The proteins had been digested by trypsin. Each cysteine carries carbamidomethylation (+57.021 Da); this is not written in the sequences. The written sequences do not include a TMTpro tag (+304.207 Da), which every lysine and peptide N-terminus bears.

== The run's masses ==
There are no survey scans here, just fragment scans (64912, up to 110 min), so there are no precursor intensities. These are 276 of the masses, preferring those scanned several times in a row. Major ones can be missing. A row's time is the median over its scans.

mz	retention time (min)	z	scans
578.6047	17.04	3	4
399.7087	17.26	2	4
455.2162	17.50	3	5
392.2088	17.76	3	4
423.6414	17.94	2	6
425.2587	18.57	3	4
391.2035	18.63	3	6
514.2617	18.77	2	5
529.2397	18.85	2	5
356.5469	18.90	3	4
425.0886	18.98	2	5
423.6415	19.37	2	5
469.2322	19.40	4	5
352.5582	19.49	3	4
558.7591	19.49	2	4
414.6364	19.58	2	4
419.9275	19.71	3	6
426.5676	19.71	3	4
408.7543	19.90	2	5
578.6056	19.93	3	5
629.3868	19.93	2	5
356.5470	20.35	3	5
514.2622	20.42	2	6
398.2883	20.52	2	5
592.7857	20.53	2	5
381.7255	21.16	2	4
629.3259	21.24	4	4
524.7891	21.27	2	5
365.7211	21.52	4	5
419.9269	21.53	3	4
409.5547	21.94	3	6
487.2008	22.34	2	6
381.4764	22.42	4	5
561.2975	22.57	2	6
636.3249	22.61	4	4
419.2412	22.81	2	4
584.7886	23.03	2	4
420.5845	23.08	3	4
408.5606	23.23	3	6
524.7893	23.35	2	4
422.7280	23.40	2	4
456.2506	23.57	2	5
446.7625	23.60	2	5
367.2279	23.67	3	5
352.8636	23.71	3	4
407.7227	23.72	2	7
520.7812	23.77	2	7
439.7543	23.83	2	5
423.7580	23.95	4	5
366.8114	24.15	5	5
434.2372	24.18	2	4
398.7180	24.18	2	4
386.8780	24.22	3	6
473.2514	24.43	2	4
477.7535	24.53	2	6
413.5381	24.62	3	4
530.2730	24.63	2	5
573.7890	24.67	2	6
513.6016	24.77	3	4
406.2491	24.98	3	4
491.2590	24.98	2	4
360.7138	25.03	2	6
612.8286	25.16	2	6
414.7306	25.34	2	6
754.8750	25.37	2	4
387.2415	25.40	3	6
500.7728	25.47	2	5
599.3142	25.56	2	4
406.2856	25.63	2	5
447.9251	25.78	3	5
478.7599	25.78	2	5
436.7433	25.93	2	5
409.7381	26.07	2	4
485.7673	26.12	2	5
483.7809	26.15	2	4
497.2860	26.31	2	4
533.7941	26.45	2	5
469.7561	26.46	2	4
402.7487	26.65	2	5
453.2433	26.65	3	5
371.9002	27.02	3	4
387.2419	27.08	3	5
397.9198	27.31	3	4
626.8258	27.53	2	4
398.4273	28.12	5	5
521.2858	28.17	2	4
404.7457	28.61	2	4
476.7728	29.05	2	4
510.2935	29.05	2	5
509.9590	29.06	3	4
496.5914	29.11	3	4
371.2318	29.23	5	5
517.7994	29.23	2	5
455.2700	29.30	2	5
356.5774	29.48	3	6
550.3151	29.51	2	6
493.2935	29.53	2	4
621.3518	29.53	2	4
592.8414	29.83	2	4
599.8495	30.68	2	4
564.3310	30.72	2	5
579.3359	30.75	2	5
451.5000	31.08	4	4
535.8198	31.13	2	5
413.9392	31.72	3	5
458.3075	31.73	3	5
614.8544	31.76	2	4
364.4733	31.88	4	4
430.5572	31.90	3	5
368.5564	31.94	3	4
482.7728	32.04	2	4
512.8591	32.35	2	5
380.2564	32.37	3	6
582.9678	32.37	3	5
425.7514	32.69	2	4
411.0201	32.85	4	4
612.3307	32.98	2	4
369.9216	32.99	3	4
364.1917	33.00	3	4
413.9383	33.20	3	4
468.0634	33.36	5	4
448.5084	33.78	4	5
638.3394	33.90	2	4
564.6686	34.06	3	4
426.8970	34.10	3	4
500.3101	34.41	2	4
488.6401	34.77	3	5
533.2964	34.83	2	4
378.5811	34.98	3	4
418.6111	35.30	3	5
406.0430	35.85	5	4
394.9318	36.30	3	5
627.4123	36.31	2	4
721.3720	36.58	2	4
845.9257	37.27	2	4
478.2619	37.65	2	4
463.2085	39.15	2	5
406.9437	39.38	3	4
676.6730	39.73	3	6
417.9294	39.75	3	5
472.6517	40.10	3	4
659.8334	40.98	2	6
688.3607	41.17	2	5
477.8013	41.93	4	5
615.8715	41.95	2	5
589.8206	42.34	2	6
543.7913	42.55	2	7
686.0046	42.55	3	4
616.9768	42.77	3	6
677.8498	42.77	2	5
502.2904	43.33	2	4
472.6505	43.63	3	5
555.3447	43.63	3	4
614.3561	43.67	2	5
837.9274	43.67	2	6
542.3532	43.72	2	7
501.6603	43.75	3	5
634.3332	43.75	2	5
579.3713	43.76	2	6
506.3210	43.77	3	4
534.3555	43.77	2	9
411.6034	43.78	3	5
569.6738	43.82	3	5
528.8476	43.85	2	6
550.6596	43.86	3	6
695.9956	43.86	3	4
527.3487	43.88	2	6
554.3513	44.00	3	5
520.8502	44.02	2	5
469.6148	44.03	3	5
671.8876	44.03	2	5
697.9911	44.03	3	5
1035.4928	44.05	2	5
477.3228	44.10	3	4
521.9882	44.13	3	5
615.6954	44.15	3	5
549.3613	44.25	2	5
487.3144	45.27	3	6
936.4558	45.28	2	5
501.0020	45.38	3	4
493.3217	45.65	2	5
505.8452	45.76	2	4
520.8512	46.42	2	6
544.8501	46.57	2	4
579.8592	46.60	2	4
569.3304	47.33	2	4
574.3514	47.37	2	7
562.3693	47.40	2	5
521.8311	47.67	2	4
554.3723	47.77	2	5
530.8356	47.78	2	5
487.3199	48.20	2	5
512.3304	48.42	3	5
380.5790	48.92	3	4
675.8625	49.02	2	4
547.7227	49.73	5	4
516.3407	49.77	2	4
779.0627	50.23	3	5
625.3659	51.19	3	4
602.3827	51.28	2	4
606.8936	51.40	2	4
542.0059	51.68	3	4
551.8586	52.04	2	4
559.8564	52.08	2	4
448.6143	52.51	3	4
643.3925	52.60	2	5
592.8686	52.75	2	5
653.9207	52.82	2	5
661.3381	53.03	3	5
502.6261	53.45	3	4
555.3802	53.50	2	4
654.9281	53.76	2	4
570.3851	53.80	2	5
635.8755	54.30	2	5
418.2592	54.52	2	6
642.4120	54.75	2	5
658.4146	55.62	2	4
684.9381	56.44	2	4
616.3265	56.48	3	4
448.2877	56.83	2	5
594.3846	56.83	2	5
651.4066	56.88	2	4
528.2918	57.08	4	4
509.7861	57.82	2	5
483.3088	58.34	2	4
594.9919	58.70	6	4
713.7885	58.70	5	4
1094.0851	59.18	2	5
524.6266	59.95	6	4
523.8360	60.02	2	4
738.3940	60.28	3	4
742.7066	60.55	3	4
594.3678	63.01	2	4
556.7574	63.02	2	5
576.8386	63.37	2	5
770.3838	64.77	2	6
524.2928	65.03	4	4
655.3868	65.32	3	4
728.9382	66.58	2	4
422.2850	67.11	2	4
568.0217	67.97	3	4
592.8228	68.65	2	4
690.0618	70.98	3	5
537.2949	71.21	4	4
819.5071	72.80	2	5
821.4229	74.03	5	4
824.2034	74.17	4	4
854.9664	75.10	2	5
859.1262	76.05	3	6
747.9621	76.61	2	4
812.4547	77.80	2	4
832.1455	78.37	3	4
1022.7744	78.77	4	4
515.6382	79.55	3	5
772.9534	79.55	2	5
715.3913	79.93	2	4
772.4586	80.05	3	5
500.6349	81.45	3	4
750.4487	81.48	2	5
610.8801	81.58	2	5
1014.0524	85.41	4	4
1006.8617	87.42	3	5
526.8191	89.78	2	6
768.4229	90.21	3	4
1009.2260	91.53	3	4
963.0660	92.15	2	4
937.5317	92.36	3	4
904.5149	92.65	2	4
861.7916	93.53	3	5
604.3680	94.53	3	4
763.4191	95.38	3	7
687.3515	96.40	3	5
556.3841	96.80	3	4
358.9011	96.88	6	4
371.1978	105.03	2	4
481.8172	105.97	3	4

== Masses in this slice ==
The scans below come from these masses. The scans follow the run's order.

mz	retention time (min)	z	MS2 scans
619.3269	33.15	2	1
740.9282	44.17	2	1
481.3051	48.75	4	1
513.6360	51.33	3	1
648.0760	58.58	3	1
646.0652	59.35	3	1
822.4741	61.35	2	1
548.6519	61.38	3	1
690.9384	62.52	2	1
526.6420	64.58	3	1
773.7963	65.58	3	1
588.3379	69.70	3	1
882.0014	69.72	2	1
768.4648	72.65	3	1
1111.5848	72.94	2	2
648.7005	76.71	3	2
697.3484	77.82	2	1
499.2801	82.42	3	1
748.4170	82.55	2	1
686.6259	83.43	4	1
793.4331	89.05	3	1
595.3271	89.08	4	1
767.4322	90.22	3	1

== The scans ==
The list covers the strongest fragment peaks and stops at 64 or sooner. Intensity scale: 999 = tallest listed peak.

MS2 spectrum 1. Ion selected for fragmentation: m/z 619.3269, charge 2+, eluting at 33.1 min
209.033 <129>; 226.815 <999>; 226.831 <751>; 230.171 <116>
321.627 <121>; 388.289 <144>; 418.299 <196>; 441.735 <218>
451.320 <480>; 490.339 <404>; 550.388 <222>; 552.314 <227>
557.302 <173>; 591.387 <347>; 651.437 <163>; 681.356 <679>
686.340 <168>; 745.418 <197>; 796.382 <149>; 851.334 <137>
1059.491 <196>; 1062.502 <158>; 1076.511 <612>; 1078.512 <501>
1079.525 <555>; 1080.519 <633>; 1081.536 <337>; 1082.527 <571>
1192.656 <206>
Ions assigned: 552.314 (y4), 681.356 (y5 +E), 796.382 (y6 +D), 557.302 (b2 +HD), 686.340 (b3 +E), 441.735 (b5-H2O^2)
Candidate peptides: {"HDEITYR": "good"}

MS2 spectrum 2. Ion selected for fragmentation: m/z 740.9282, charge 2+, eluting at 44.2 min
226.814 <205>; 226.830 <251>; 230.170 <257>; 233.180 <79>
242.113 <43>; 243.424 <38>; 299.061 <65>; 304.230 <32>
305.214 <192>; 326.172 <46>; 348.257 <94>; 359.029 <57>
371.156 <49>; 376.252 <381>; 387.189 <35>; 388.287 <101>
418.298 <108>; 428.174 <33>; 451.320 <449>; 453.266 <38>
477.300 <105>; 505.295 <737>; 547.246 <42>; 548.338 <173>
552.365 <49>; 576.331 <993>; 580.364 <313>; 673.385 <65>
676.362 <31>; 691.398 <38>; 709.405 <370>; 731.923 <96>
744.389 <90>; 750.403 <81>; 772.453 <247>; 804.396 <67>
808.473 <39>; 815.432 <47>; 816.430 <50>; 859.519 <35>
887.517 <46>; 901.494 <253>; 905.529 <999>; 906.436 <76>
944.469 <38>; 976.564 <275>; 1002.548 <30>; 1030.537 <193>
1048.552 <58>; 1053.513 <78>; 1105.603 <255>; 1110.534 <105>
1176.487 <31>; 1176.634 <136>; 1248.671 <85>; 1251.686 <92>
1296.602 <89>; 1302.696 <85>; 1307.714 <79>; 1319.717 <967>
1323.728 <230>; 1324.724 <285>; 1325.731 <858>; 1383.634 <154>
Ions assigned: 451.320 (y1 +K), 580.364 (y2 +E), 709.405 (y3 +E), 808.473 (y4 +V), 905.529 (y5 +P), 453.266 (y5^2), 976.564 (y6 +A), 1105.603 (y7 +E), 376.252 (b1 +A), 505.295 (b2 +E), 576.331 (b3 +A), 673.385 (b4 +P), 772.453 (b5 +V), 901.494 (b6 +E), 1030.537 (b7 +E), 691.398 (y3-H2O), 887.517 (y5-H2O), 348.257 (a1), 477.300 (a2), 548.338 (a3), 1002.548 (a7), 731.923 (p-H2O^2), 326.172 (PVE internal), 305.214 (cleaved tag)
Candidate peptides: {"AEAPVEEK": "firm"}

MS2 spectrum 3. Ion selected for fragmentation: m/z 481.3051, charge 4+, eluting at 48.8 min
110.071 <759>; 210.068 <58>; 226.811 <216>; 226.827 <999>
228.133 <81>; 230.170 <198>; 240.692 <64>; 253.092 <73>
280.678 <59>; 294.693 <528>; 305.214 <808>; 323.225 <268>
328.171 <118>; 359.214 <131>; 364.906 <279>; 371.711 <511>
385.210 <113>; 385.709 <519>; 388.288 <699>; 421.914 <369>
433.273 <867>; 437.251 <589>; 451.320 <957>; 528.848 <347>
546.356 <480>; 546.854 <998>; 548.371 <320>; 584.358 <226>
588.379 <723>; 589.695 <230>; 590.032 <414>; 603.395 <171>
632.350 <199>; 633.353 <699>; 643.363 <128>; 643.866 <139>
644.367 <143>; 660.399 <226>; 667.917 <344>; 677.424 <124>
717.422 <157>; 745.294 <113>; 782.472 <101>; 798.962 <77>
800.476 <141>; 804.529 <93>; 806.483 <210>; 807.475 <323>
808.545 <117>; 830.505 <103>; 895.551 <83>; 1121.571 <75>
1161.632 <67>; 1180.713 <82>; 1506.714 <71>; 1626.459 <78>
Ions assigned: 451.320 (y1 +K), 588.379 (y2 +H), 294.693 (y2^2), 717.422 (y3 +Q[Deamidated]), 359.214 (y3^2), 830.505 (y4 +L), 433.273 (b1 +Q), 546.356 (b2 +L), 660.399 (b3 +N), 546.854 (b4^2 +K), 603.395 (b5^2 +L), 667.917 (b6^2 +Q[Deamidated]), 110.071 (imm H), 305.214 (cleaved tag)
Candidate peptides: {"QLNKLQ[Deamidated]HK": "firm"}

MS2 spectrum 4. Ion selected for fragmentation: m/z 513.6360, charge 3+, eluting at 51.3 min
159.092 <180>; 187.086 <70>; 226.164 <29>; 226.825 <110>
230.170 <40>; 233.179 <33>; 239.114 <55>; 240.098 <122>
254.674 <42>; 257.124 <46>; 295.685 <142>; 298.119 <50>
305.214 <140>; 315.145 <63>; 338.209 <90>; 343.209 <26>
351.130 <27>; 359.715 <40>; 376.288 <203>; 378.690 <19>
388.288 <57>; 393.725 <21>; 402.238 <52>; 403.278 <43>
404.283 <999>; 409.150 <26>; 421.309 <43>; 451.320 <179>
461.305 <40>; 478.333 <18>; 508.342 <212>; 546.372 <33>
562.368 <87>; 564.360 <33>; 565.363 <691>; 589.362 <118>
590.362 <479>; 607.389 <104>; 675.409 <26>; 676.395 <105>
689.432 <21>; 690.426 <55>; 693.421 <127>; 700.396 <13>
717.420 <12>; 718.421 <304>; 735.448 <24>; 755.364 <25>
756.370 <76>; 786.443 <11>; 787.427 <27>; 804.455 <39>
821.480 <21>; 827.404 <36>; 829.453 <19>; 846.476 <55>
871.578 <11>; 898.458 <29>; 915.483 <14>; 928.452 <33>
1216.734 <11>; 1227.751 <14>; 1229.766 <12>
Ions assigned: 451.320 (y1 +K), 226.164 (y1^2), 508.342 (y2 +G), 254.674 (y2^2), 565.363 (y3 +G), 693.421 (y4 +Q), 821.480 (y5 +Q), 404.283 (b1 +V), 590.362 (b2 +W), 718.421 (b3 +Q), 846.476 (b4 +Q), 675.409 (y4-H2O), 676.395 (y4-NH3), 804.455 (y5-NH3), 829.453 (b4-NH3), 376.288 (a1), 562.368 (a2), 690.426 (a3), 257.124 (QQ internal), 315.145 (WQ internal), 159.092 (imm W), 305.214 (cleaved tag)
Candidate peptides: {"VWQQQGGK": "firm"}

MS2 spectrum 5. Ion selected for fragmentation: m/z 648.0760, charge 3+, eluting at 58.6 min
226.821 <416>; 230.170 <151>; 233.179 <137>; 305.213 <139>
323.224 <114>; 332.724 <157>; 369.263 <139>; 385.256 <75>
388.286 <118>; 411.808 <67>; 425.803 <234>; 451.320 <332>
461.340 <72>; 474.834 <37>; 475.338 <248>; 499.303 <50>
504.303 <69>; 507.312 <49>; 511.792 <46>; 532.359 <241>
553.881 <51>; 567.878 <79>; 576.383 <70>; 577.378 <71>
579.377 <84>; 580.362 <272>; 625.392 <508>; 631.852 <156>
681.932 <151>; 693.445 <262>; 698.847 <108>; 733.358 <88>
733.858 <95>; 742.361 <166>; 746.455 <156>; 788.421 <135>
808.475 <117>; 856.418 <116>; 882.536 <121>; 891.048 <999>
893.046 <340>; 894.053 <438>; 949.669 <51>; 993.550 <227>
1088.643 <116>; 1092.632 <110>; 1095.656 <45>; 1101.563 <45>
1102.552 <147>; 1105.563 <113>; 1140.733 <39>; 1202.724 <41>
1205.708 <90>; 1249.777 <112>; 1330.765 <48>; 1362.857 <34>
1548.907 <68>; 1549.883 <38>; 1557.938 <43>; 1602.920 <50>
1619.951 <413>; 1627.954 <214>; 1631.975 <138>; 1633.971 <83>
Ions assigned: 451.320 (y1 +K), 580.362 (y2 +E), 693.445 (y3 +I), 808.475 (y4 +D), 993.550 (y6 +NA), 1205.708 (y8 +LV), 369.263 (b1^2 +K), 425.803 (b2^2 +L), 949.669 (b3 +V), 475.338 (b3^2), 532.359 (b4^2 +N), 567.878 (b5^2 +A), 1249.777 (b6 +D), 625.392 (b6^2), 1362.857 (b7 +I), 681.932 (b7^2), 746.455 (b8^2 +E), 305.213 (cleaved tag)
Candidate peptides: {"KLVNADIEK": "fair", "KLVNADLEK": "speculative"}
Leucine and isoleucine cannot be told apart here.

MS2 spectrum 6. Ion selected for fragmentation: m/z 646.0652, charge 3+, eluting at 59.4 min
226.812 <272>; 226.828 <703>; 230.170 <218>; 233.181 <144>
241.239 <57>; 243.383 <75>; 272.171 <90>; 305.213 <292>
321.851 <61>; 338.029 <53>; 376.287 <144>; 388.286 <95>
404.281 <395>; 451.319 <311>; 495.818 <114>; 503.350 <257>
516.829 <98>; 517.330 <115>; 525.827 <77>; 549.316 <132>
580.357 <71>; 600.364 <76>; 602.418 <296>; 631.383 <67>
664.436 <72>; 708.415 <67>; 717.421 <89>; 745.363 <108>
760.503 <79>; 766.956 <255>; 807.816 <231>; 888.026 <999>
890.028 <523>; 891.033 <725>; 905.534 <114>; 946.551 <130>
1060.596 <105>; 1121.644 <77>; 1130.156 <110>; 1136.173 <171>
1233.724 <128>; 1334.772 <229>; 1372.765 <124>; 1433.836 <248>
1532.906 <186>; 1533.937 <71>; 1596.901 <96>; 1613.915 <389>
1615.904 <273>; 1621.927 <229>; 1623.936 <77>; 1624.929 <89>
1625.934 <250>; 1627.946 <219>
Ions assigned: 664.436 (y3 +GKR), 495.818 (y6^2 +NVL), 1233.724 (y8 +NE), 1334.772 (y9 +T), 1433.836 (y10 +V), 717.421 (y10^2), 1532.906 (y11 +V), 766.956 (y11^2), 404.281 (b1 +V), 503.350 (b2 +V), 602.418 (b3 +V), 946.551 (b6 +TNE), 1060.596 (b7 +N), 760.503 (y4-NH3), 708.415 (y10-H2O^2), 376.287 (a1), 305.213 (cleaved tag)
Candidate peptides: {"VVVTNENVLGKR": "firm"}

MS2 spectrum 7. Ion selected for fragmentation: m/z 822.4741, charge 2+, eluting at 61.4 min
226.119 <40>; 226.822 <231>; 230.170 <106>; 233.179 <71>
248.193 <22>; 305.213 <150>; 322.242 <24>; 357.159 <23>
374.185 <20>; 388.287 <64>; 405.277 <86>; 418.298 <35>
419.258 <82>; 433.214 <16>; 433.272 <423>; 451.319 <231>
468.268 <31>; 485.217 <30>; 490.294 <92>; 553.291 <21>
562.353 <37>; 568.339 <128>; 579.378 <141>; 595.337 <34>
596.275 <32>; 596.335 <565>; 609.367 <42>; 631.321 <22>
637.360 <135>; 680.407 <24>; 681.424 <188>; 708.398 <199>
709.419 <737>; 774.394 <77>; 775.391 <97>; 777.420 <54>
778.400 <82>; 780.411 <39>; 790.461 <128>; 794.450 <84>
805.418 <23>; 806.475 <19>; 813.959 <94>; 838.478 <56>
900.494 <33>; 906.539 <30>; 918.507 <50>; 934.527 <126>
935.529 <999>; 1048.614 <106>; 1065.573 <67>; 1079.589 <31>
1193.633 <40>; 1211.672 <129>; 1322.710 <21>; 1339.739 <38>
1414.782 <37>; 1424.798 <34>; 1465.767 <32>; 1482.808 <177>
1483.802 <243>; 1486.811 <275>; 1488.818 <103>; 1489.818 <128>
Ions assigned: 451.319 (y1 +K), 579.378 (y2 +Q), 838.478 (y4 +QM), 935.529 (y5 +P), 468.268 (y5^2), 1048.614 (y6 +L), 1211.672 (y7 +Y), 433.272 (b1 +Q), 596.335 (b2 +Y), 709.419 (b3 +L), 806.475 (b4 +P), 934.527 (b5 +Q), 1065.573 (b6 +M), 1193.633 (b7 +Q), 562.353 (y2-NH3), 918.507 (y5-NH3), 405.277 (a1), 568.339 (a2), 681.424 (a3), 906.539 (a5), 813.959 (p-NH3^2), 226.119 (PQ internal), 357.159 (PQM internal), 485.217 (PQMQ internal), 305.213 (cleaved tag)
Candidate peptides: {"QYLPQMQK": "firm"}

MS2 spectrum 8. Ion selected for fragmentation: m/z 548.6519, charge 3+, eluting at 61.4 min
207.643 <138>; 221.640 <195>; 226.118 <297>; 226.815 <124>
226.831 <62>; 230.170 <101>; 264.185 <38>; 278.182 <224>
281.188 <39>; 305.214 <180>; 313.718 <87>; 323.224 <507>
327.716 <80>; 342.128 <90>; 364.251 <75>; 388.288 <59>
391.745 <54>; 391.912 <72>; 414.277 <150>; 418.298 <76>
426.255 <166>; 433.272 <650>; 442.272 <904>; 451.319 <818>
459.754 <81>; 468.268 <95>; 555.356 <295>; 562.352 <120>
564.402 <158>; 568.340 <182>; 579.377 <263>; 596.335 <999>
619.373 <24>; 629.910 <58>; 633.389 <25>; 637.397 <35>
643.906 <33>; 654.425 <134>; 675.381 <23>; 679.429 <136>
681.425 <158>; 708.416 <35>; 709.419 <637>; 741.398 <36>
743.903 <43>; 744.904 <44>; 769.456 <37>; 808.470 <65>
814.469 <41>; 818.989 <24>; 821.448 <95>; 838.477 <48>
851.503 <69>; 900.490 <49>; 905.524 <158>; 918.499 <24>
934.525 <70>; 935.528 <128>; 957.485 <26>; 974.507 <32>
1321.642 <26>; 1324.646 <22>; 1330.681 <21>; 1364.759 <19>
The same neutral mass as scan 7, at another charge and at about the same time. The peaks in common include that scan's b2, b3, b5, y1, y2, y4, y5 and y5^2.
Ions assigned: 451.319 (y1 +K), 579.377 (y2 +Q), 838.477 (y4 +QM), 935.528 (y5 +P), 468.268 (y5^2), 433.272 (b1 +Q), 596.335 (b2 +Y), 709.419 (b3 +L), 934.525 (b5 +PQ), 562.352 (y2-NH3), 821.448 (y4-NH3), 918.499 (y5-NH3), 459.754 (y5-NH3^2), 568.340 (a2), 681.425 (a3), 226.118 (PQ internal), 305.214 (cleaved tag)
Candidate peptides: {"QYLPQMQK": "firm"}

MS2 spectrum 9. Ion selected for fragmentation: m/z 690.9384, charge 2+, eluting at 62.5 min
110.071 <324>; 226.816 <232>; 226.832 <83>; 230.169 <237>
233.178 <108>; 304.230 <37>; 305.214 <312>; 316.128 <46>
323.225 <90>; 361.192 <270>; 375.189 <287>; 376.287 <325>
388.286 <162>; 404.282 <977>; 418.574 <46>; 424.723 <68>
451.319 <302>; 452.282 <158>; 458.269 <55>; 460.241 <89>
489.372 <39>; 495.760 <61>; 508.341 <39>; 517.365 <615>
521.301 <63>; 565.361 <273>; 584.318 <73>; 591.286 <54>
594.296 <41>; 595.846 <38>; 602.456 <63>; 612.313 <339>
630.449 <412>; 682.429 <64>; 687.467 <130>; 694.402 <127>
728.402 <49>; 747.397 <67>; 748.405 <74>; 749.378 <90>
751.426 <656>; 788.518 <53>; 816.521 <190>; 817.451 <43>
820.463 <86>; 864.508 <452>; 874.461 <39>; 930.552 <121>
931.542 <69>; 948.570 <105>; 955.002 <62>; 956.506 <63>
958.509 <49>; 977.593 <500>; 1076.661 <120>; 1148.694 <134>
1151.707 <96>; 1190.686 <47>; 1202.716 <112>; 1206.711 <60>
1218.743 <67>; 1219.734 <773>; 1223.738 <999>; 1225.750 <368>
Ions assigned: 451.319 (y1 +K), 565.361 (y2 +N), 694.402 (y3 +E), 751.426 (y4 +G), 864.508 (y5 +L), 977.593 (y6 +L), 404.282 (b1 +V), 517.365 (b2 +L), 630.449 (b3 +L), 687.467 (b4 +G), 930.552 (b6 +EN), 376.287 (a1), 489.372 (a2), 602.456 (a3), 682.429 (p-NH3^2), 305.214 (cleaved tag)
Candidate peptides: {"VLLGENK": "firm"}

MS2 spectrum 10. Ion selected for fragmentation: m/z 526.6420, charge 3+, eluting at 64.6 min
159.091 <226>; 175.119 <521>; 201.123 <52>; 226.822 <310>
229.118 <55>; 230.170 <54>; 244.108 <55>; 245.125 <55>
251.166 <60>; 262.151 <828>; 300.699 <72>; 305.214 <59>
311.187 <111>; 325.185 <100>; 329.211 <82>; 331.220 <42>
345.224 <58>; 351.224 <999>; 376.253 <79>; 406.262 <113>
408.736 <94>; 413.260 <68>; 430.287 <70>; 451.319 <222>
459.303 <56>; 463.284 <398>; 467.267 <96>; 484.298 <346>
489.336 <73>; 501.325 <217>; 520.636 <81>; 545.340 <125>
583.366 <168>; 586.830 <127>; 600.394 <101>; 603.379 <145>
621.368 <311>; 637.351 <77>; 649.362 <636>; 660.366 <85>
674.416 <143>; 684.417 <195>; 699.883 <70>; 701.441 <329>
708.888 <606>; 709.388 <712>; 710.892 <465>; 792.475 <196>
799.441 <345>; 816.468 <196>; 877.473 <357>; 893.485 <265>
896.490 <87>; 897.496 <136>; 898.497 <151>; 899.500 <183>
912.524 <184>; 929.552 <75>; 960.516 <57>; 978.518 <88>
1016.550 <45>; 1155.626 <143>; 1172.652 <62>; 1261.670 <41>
Ions assigned: 175.119 (y1 +R), 331.220 (y2 +R), 430.287 (y3 +V), 501.325 (y4 +A), 251.166 (y4^2), 600.394 (y5 +V), 300.699 (y5^2), 701.441 (y6 +T), 351.224 (y6^2), 816.468 (y7 +D), 408.736 (y7^2), 929.552 (y8 +L), 1172.652 (y10 +GW), 586.830 (y10^2), 406.262 (b1 +T), 463.284 (b2 +G), 649.362 (b3 +W), 877.473 (b5 +LD), 978.518 (b6 +T), 413.260 (y3-NH3), 484.298 (y4-NH3), 583.366 (y5-NH3), 684.417 (y6-NH3), 799.441 (y7-NH3), 912.524 (y8-NH3), 1155.626 (y10-NH3), 960.516 (b6-H2O), 621.368 (a3), 520.636 (p-H2O^3), 201.123 (TV internal), 229.118 (LD internal), 244.108 (GW internal), 159.091 (imm W), 305.214 (cleaved tag)
Candidate peptides: {"TGWLDTVAVRR": "firm"}

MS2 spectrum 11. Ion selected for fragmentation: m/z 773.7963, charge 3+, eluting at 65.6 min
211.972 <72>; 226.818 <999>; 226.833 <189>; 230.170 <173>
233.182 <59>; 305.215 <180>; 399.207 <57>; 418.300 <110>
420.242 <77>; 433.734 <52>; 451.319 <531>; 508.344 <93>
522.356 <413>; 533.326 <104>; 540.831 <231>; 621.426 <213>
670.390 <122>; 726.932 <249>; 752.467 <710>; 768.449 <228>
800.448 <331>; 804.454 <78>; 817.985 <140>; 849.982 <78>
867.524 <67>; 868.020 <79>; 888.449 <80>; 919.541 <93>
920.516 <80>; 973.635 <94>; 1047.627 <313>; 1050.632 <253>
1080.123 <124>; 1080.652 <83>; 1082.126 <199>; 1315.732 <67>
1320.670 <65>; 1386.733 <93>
Ions assigned: 451.319 (y1 +K), 522.356 (y2 +A), 621.426 (y3 +V), 867.524 (y5 +M[Oxidation]V), 418.300 (b1 +L), 533.326 (b2 +D), 1080.652 (b4 +KD), 540.831 (b4^2), 670.390 (b7^2 +TTG), 726.932 (b8^2 +L), 800.448 (b9^2 +M[Oxidation]), 849.982 (b10^2 +V), 973.635 (y7-CH4SO), 752.467 (p-CH4SO^3), 305.215 (cleaved tag)
Candidate peptides: {"LDKDTTGLM[Oxidation]VVAK": "firm"}

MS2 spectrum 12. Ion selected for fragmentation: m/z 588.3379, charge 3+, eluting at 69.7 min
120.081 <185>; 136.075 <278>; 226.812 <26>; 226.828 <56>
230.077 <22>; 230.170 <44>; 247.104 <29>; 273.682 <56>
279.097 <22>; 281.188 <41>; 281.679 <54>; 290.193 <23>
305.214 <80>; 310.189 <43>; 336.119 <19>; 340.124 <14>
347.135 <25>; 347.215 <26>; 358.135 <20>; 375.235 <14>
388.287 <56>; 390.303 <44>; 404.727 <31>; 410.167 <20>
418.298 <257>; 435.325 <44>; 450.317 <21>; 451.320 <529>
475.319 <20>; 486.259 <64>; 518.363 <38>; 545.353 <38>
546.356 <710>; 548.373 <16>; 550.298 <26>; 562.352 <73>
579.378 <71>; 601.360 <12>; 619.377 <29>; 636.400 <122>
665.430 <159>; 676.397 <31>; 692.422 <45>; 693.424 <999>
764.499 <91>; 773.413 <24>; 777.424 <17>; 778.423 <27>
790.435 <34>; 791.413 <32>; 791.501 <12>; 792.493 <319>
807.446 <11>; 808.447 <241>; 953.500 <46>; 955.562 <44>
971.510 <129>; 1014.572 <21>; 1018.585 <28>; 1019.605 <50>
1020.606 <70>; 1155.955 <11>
Ions assigned: 451.320 (y1 +K), 579.378 (y2 +Q), 290.193 (y2^2), 636.400 (y3 +G), 347.215 (y4^2 +G), 808.447 (y5 +N[Deamidated]), 404.727 (y5^2), 971.510 (y6 +Y), 486.259 (y6^2), 418.298 (b1 +L), 546.356 (b2 +Q), 693.424 (b3 +F), 792.493 (b4 +V), 955.562 (b5 +Y), 562.352 (y2-NH3), 281.679 (y2-NH3^2), 619.377 (y3-NH3), 310.189 (y3-NH3^2), 791.413 (y5-NH3), 676.397 (b3-NH3), 390.303 (a1), 518.363 (a2), 665.430 (a3), 764.499 (a4), 230.077 (N[Deamidated]GG internal), 279.097 (YN[Deamidated] internal), 336.119 (YN[Deamidated]G internal), 358.135 (N[Deamidated]GGQ internal), 120.081 (imm F), 136.075 (imm Y), 305.214 (cleaved tag)
Candidate peptides: {"LQFVYN[Deamidated]GGQK": "fair"}

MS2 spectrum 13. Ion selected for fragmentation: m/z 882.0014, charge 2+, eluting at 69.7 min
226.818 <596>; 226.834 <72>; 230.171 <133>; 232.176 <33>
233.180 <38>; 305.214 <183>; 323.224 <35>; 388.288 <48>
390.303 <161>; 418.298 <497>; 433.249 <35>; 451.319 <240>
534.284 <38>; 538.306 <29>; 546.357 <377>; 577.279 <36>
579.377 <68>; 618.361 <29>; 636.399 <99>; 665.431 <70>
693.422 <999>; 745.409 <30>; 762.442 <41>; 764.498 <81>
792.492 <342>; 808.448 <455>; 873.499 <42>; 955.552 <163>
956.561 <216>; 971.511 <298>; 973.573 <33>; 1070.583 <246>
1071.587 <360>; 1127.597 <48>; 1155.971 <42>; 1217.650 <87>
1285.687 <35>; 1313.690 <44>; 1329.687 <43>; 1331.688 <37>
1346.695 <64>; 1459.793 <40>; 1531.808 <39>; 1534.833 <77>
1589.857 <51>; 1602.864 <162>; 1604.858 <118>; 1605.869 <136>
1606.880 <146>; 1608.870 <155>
Ions assigned: 451.319 (y1 +K), 579.377 (y2 +Q), 636.399 (y3 +G), 808.448 (y5 +N[Deamidated]G), 971.511 (y6 +Y), 1217.650 (y8 +FV), 418.298 (b1 +L), 546.357 (b2 +Q), 693.422 (b3 +F), 792.492 (b4 +V), 955.552 (b5 +Y), 1070.583 (b6 +N[Deamidated]), 1127.597 (b7 +G), 390.303 (a1), 665.431 (a3), 764.498 (a4), 305.214 (cleaved tag)
Candidate peptides: {"LQFVYN[Deamidated]GGQK": "good"}

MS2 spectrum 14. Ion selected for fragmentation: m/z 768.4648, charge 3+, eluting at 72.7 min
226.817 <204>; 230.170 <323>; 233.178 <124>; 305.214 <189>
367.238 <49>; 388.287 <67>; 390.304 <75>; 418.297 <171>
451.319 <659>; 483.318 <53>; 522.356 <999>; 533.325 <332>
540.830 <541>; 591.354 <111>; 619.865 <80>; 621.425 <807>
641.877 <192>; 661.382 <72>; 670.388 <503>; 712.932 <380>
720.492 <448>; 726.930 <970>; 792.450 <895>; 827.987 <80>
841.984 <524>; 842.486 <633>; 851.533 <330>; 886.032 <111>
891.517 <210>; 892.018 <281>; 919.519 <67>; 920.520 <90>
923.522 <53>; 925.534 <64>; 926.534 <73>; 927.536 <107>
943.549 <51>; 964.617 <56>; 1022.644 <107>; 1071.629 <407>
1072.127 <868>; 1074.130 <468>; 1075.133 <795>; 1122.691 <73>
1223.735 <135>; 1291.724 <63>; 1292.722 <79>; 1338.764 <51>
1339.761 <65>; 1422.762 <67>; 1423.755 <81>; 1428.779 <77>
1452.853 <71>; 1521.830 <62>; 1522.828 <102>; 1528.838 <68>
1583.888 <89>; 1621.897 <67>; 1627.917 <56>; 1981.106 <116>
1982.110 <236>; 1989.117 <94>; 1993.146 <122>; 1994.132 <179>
Against scan 11, the neutral mass is about 15.99 Da lighter. The peaks in common include scan 11's b1, b2, b4^2, b7^2, b8^2, y1, y2 and y3. Shifted by that mass, divided by the ion's charge: that scan's b9^2 to 792.450, b10^2 to 841.984, y5 to 851.533.
Ions assigned: 451.319 (y1 +K), 522.356 (y2 +A), 621.425 (y3 +V), 720.492 (y4 +V), 851.533 (y5 +M), 964.617 (y6 +L), 1122.691 (y8 +TG), 1223.735 (y9 +T), 1338.764 (y10 +D), 886.032 (y11^2 +K), 943.549 (y12^2 +D), 418.297 (b1 +L), 533.325 (b2 +D), 483.318 (b3^2 +K), 540.830 (b4^2 +D), 591.354 (b5^2 +T), 641.877 (b6^2 +T), 1339.761 (b7 +G), 670.388 (b7^2), 1452.853 (b8 +L), 726.930 (b8^2), 1583.888 (b9 +M), 792.450 (b9^2), 841.984 (b10^2 +V), 891.517 (b11^2 +V), 661.382 (b7-H2O^2), 390.304 (a1), 305.214 (cleaved tag), 842.486 (b10^2 iso1), 892.018 (b11^2 iso1)
Candidate peptides: {"LDKDTTGLMVVAK": "firm"}

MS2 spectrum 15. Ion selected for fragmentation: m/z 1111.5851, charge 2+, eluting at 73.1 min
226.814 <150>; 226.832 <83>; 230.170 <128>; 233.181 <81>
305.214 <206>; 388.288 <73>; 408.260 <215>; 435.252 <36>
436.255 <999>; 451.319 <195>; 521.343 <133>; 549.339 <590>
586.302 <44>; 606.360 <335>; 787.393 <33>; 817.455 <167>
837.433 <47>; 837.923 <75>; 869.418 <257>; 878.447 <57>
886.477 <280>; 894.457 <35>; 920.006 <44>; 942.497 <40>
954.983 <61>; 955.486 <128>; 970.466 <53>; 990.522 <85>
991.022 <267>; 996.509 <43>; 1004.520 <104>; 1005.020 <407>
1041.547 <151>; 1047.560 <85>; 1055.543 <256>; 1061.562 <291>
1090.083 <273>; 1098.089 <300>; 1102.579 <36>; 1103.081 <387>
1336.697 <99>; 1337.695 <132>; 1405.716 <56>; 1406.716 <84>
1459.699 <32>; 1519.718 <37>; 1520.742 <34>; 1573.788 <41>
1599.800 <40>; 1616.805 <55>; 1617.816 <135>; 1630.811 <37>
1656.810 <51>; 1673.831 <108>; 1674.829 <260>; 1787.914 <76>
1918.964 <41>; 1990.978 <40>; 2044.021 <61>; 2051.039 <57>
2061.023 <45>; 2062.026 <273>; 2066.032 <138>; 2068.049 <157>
Ions assigned: no ion series assigned
Candidate peptides: not identified

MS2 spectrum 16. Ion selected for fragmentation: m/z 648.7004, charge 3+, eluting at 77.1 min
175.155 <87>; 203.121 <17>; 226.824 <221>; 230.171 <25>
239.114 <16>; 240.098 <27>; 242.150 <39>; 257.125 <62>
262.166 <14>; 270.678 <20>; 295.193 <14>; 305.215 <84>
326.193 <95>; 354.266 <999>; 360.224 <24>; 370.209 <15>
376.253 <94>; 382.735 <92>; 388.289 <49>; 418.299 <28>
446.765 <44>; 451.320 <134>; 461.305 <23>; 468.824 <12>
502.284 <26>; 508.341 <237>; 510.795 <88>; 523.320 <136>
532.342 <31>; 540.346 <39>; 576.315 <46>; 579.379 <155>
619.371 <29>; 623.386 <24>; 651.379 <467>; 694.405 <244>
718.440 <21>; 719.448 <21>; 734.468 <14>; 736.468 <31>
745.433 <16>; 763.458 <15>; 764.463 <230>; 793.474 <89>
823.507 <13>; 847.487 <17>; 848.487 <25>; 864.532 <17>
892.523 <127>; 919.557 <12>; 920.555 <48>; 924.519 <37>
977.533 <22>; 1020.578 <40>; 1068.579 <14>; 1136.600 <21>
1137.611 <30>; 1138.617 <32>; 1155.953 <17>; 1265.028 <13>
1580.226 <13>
Ions assigned: 451.320 (y1 +K), 508.341 (y2 +G), 579.379 (y3 +A), 694.405 (y4 +D), 793.474 (y5 +V), 924.519 (y6 +M), 376.253 (b1 +A), 523.320 (b2 +F), 651.379 (b3 +Q), 764.463 (b4 +L), 892.523 (b5 +Q), 1020.578 (b6 +Q), 623.386 (a3), 736.468 (a4), 864.532 (a5), 242.150 (QL internal), 257.125 (QQ internal), 370.209 (QLQ internal), 305.215 (cleaved tag)
Candidate peptides: {"AFQLQQMVDAGK": "firm"}
Another precursor seems to contribute: INSVEEFIKPGQSVK, charge 4, m/z 647.64; its peaks: 532.342 (b2), 619.371 (b3), 718.440 (b4), 847.487 (b5), 919.557 (y6)

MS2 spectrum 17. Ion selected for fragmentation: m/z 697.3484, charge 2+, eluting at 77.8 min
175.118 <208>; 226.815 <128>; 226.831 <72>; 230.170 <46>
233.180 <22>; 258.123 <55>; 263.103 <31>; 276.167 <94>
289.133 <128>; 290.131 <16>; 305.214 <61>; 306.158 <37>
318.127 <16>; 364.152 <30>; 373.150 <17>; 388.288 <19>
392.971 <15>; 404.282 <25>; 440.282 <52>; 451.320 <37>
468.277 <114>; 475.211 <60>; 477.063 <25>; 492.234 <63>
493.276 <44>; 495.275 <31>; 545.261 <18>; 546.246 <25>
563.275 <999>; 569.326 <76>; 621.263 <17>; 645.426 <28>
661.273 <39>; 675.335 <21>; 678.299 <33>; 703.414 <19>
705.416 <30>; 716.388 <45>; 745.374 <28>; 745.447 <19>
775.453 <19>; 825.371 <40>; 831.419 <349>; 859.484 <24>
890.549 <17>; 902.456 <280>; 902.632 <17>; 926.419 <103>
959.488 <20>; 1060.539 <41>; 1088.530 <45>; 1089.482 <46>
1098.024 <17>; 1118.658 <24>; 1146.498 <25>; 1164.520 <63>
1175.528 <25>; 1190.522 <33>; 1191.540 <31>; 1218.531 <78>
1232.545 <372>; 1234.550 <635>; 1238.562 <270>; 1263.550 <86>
Ions assigned: 175.118 (y1 +R), 306.158 (y2 +M), 492.234 (y3 +W), 563.275 (y4 +A), 678.299 (y5 +D), 825.371 (y6 +F), 926.419 (y7 +T), 468.277 (b1 +Y), 569.326 (b2 +T), 716.388 (b3 +F), 831.419 (b4 +D), 902.456 (b5 +A), 1088.530 (b6 +W), 289.133 (y2-NH3), 475.211 (y3-NH3), 545.261 (y4-H2O), 546.246 (y4-NH3), 661.273 (y5-NH3), 440.282 (a1), 1060.539 (a6), 258.123 (AW internal), 263.103 (FD internal), 290.131 (WM-CO internal), 318.127 (WM internal), 364.152 (TFD internal), 373.150 (DAW internal), 305.214 (cleaved tag)
Candidate peptides: {"YTFDAWMR": "firm"}

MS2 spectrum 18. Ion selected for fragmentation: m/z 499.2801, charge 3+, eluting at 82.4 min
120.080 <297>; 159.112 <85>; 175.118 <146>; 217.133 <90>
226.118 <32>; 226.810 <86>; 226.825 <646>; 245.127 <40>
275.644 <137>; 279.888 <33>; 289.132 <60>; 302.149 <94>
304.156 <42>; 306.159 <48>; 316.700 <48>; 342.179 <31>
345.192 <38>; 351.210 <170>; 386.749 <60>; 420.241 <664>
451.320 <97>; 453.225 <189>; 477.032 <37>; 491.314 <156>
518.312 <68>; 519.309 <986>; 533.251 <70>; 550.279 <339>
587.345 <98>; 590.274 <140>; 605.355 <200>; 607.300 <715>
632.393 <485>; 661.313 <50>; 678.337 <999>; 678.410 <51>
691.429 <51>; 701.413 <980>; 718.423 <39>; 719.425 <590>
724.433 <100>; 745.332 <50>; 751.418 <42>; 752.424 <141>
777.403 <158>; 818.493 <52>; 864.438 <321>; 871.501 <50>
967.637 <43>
Ions assigned: 175.118 (y1 +R), 306.159 (y2 +M), 453.225 (y3 +F), 550.279 (y4 +P), 275.644 (y4^2), 607.300 (y5 +G), 304.156 (y5^2), 678.337 (y6 +A), 777.403 (y7 +V), 864.438 (y8 +S), 420.241 (b1 +D), 519.309 (b2 +V), 632.393 (b3 +L), 719.425 (b4 +S), 818.493 (b5 +V), 289.132 (y2-NH3), 533.251 (y4-NH3), 590.274 (y5-NH3), 661.313 (y6-NH3), 701.413 (b4-H2O), 491.314 (a2), 691.429 (a4), 217.133 (PF-CO internal), 226.118 (AGP internal), 245.127 (PF internal), 302.149 (GPF internal), 120.080 (imm F)
Candidate peptides: {"DVLSVAGPFMR": "firm"}

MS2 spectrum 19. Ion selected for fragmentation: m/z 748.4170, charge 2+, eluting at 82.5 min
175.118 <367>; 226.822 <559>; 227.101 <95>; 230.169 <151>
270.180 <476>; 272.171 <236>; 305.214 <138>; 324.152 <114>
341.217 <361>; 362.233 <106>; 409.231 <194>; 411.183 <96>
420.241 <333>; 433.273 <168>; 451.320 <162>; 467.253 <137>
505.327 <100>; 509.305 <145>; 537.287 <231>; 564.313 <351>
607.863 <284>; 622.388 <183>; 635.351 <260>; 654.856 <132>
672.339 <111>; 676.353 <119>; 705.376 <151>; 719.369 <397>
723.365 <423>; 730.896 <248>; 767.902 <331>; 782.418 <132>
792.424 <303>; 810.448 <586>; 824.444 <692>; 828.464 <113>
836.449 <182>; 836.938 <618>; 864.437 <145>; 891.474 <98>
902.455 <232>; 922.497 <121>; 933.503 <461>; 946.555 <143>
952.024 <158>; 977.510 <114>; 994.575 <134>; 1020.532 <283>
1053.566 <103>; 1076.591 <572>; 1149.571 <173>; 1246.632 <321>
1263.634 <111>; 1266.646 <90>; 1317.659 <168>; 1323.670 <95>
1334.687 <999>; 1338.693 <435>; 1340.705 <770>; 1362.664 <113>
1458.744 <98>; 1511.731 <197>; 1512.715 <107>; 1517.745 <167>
The same neutral mass as scan 18, in a different charge state and at about the same time. Recurring here: scan 18's b1, y1 and y8.
Ions assigned: 175.118 (y1 +R), 864.437 (y8), 1076.591 (y10 +VL), 420.241 (b1 +D), 946.555 (b7), 305.214 (cleaved tag)
Candidate peptides: {"DVLSVAGPFMR": "good"}
Another precursor seems to contribute: GAMLDVFNREPLPPESPLWQHPR, charge 4, m/z 748.40; its peaks: 272.171 (y2), 409.231 (y3), 433.273 (b2), 537.287 (y4), 564.313 (b3), 723.365 (y5), 792.424 (b5), 836.449 (y6), 933.503 (y7), 1020.532 (y8), 1149.571 (y9), 1246.632 (y10)

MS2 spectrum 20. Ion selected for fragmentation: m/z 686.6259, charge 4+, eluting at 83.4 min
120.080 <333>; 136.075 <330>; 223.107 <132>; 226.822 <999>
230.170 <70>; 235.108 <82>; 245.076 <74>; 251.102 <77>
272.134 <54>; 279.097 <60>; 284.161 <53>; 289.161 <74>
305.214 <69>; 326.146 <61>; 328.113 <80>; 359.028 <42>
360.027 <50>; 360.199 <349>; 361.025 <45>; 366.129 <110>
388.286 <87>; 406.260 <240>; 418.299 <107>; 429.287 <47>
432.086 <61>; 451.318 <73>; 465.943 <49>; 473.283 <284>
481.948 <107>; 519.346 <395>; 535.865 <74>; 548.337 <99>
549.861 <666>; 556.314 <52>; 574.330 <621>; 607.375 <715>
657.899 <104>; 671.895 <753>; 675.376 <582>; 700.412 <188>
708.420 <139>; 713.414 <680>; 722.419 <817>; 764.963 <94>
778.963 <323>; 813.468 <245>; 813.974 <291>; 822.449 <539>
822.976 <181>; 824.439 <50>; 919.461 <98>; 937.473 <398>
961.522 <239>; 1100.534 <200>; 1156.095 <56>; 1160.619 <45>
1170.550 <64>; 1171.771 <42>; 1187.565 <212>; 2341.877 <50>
Ions assigned: 289.161 (y2 +NR), 360.199 (y3 +A), 473.283 (y4 +L), 574.330 (y5 +T), 675.376 (y6 +T), 822.449 (y7 +F), 937.473 (y8 +D), 1100.534 (y9 +Y), 1187.565 (y10 +S), 406.260 (b1 +T), 519.346 (b2 +I), 549.861 (b4^2 +FK), 607.375 (b5^2 +D), 671.895 (b6^2 +E), 722.419 (b7^2 +T), 778.963 (b8^2 +L), 961.522 (b11^2 +SYD), 272.134 (y2-NH3), 556.314 (y5-H2O), 919.461 (y8-H2O), 1170.550 (y10-NH3), 1160.619 (y17-H2O^2), 713.414 (b7-H2O^2), 813.468 (b9-H2O^2), 223.107 (SY-CO internal), 245.076 (DE internal), 251.102 (SY internal), 279.097 (YD internal), 366.129 (SYD internal), 548.337 (KD internal), 120.080 (imm F), 136.075 (imm Y), 305.214 (cleaved tag), 813.974 (b9-H2O^2 iso1)
Candidate peptides: {"TIFKDETLSYDFTTLANR": "firm"}

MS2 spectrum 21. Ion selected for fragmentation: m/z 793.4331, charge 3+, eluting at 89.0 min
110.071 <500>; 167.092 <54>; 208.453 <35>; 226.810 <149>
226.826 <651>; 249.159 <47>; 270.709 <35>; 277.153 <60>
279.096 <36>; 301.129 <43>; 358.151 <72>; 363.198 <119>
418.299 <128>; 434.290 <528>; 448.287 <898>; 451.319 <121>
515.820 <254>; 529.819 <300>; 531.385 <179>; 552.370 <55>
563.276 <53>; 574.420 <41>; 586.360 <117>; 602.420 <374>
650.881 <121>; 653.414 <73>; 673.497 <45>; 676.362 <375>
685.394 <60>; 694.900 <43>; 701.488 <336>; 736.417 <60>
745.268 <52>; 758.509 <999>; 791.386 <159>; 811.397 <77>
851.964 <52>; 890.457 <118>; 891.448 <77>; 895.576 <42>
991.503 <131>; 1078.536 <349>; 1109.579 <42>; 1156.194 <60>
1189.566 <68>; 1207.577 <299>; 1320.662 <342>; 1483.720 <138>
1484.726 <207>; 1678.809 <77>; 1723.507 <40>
Ions assigned: 363.198 (y3 +STR), 563.276 (y5 +AE), 676.362 (y6 +I), 791.386 (y7 +D), 890.457 (y8 +V), 991.503 (y9 +T), 1078.536 (y10 +S), 1207.577 (y11 +E), 1320.662 (y12 +L), 1483.720 (y13 +Y), 418.299 (b1 +L), 531.385 (b2 +L), 602.420 (b3 +A), 701.488 (b4 +V), 758.509 (b5 +G), 448.287 (b6^2 +H), 529.819 (b7^2 +Y), 586.360 (b8^2 +L), 650.881 (b9^2 +E), 851.964 (b13^2), 1189.566 (y11-H2O), 685.394 (b10-H2O^2), 574.420 (a3), 673.497 (a4), 249.159 (YL-CO internal), 277.153 (YL internal), 301.129 (HY internal), 358.151 (GHY internal), 110.071 (imm H), 1484.726 (y13 iso1)
Candidate peptides: {"LLAVGHYLESTVDIAESTR": "firm"}

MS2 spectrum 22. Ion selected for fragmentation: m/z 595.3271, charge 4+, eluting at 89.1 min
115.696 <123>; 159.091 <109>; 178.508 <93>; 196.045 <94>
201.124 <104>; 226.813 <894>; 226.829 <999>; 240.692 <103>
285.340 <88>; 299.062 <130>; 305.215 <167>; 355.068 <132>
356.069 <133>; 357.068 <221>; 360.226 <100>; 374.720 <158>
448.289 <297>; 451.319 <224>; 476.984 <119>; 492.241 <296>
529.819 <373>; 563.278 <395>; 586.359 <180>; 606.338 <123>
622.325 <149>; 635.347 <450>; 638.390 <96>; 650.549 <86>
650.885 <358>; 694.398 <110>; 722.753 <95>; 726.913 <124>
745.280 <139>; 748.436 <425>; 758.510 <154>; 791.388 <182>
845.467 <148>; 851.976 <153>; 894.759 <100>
Same neutral mass as scan 21, in a different charge state and at about the same time. Recurring here: that scan's b5, b6^2, b7^2, b8^2, b9^2, b13^2, y5 and y7.
Ions assigned: 492.241 (y4), 563.278 (y5 +A), 791.388 (y7 +DI), 758.510 (b5), 448.289 (b6^2 +H), 529.819 (b7^2 +Y), 586.359 (b8^2 +L), 650.885 (b9^2 +E), 694.398 (b10^2 +S), 851.976 (b13^2 +TVD), 305.215 (cleaved tag)
Candidate peptides: {"LLAVGHYLESTVDIAESTR": "firm"}

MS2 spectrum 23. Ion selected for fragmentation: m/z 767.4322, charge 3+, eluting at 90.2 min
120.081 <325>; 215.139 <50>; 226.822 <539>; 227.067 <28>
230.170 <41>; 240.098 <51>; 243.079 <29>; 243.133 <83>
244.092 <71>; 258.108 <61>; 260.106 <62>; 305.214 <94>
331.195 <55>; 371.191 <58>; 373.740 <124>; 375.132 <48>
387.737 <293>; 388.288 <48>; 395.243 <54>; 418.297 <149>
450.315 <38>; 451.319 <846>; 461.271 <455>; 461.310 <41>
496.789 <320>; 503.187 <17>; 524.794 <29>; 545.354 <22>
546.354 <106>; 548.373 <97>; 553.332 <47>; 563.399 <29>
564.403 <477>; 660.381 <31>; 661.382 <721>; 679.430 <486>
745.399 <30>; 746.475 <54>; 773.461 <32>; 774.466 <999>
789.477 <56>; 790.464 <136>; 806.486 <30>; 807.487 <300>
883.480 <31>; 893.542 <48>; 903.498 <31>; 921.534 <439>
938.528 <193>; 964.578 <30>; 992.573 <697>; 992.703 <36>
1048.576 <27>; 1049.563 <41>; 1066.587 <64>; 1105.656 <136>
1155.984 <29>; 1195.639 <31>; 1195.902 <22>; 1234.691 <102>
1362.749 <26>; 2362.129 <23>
Ions assigned: 451.319 (y1 +K), 564.403 (y2 +L), 679.430 (y3 +D), 807.487 (y4 +Q), 938.528 (y5 +M), 1066.587 (y6 +Q), 1195.639 (y7 +E), 418.297 (b1 +L), 546.354 (b2 +Q), 661.382 (b3 +D), 774.466 (b4 +I), 921.534 (b5 +F), 992.573 (b6 +A), 1105.656 (b7 +L), 1234.691 (b8 +E), 1362.749 (b9 +Q), 789.477 (y4-H2O), 790.464 (y4-NH3), 395.243 (y4-H2O^2), 1048.576 (y6-H2O), 1049.563 (y6-NH3), 524.794 (y6-H2O^2), 746.475 (a4), 893.542 (a5), 964.578 (a6), 215.139 (LE-CO internal), 240.098 (EQ-H2O internal), 243.133 (LE internal), 244.092 (QD internal), 258.108 (EQ internal), 260.106 (QM internal), 371.191 (LEQ internal), 375.132 (MQD internal), 120.081 (imm F), 305.214 (cleaved tag)
Candidate peptides: {"LQDIFALEQMQDLK": "firm"}

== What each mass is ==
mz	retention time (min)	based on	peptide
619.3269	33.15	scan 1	HDEITYR
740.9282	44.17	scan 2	AEAPVEEK
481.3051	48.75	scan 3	QLNKLQ[Deamidated]HK
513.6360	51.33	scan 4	VWQQQGGK
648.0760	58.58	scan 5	KLVNADIEK (I or L uncertain)
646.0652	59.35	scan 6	VVVTNENVLGKR
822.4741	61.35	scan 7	QYLPQMQK
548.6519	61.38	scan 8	QYLPQMQK
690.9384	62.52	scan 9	VLLGENK
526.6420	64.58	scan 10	TGWLDTVAVRR
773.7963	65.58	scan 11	LDKDTTGLM[Oxidation]VVAK
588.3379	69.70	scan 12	LQFVYN[Deamidated]GGQK (uncertain)
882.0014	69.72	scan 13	LQFVYN[Deamidated]GGQK
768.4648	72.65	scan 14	LDKDTTGLMVVAK
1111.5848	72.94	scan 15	unlabelled
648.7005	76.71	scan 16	AFQLQQMVDAGK
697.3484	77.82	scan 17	YTFDAWMR
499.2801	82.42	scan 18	DVLSVAGPFMR
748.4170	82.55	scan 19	DVLSVAGPFMR
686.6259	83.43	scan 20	TIFKDETLSYDFTTLANR
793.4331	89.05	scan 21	LLAVGHYLESTVDIAESTR
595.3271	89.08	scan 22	LLAVGHYLESTVDIAESTR
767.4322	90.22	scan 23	LQDIFALEQMQDLK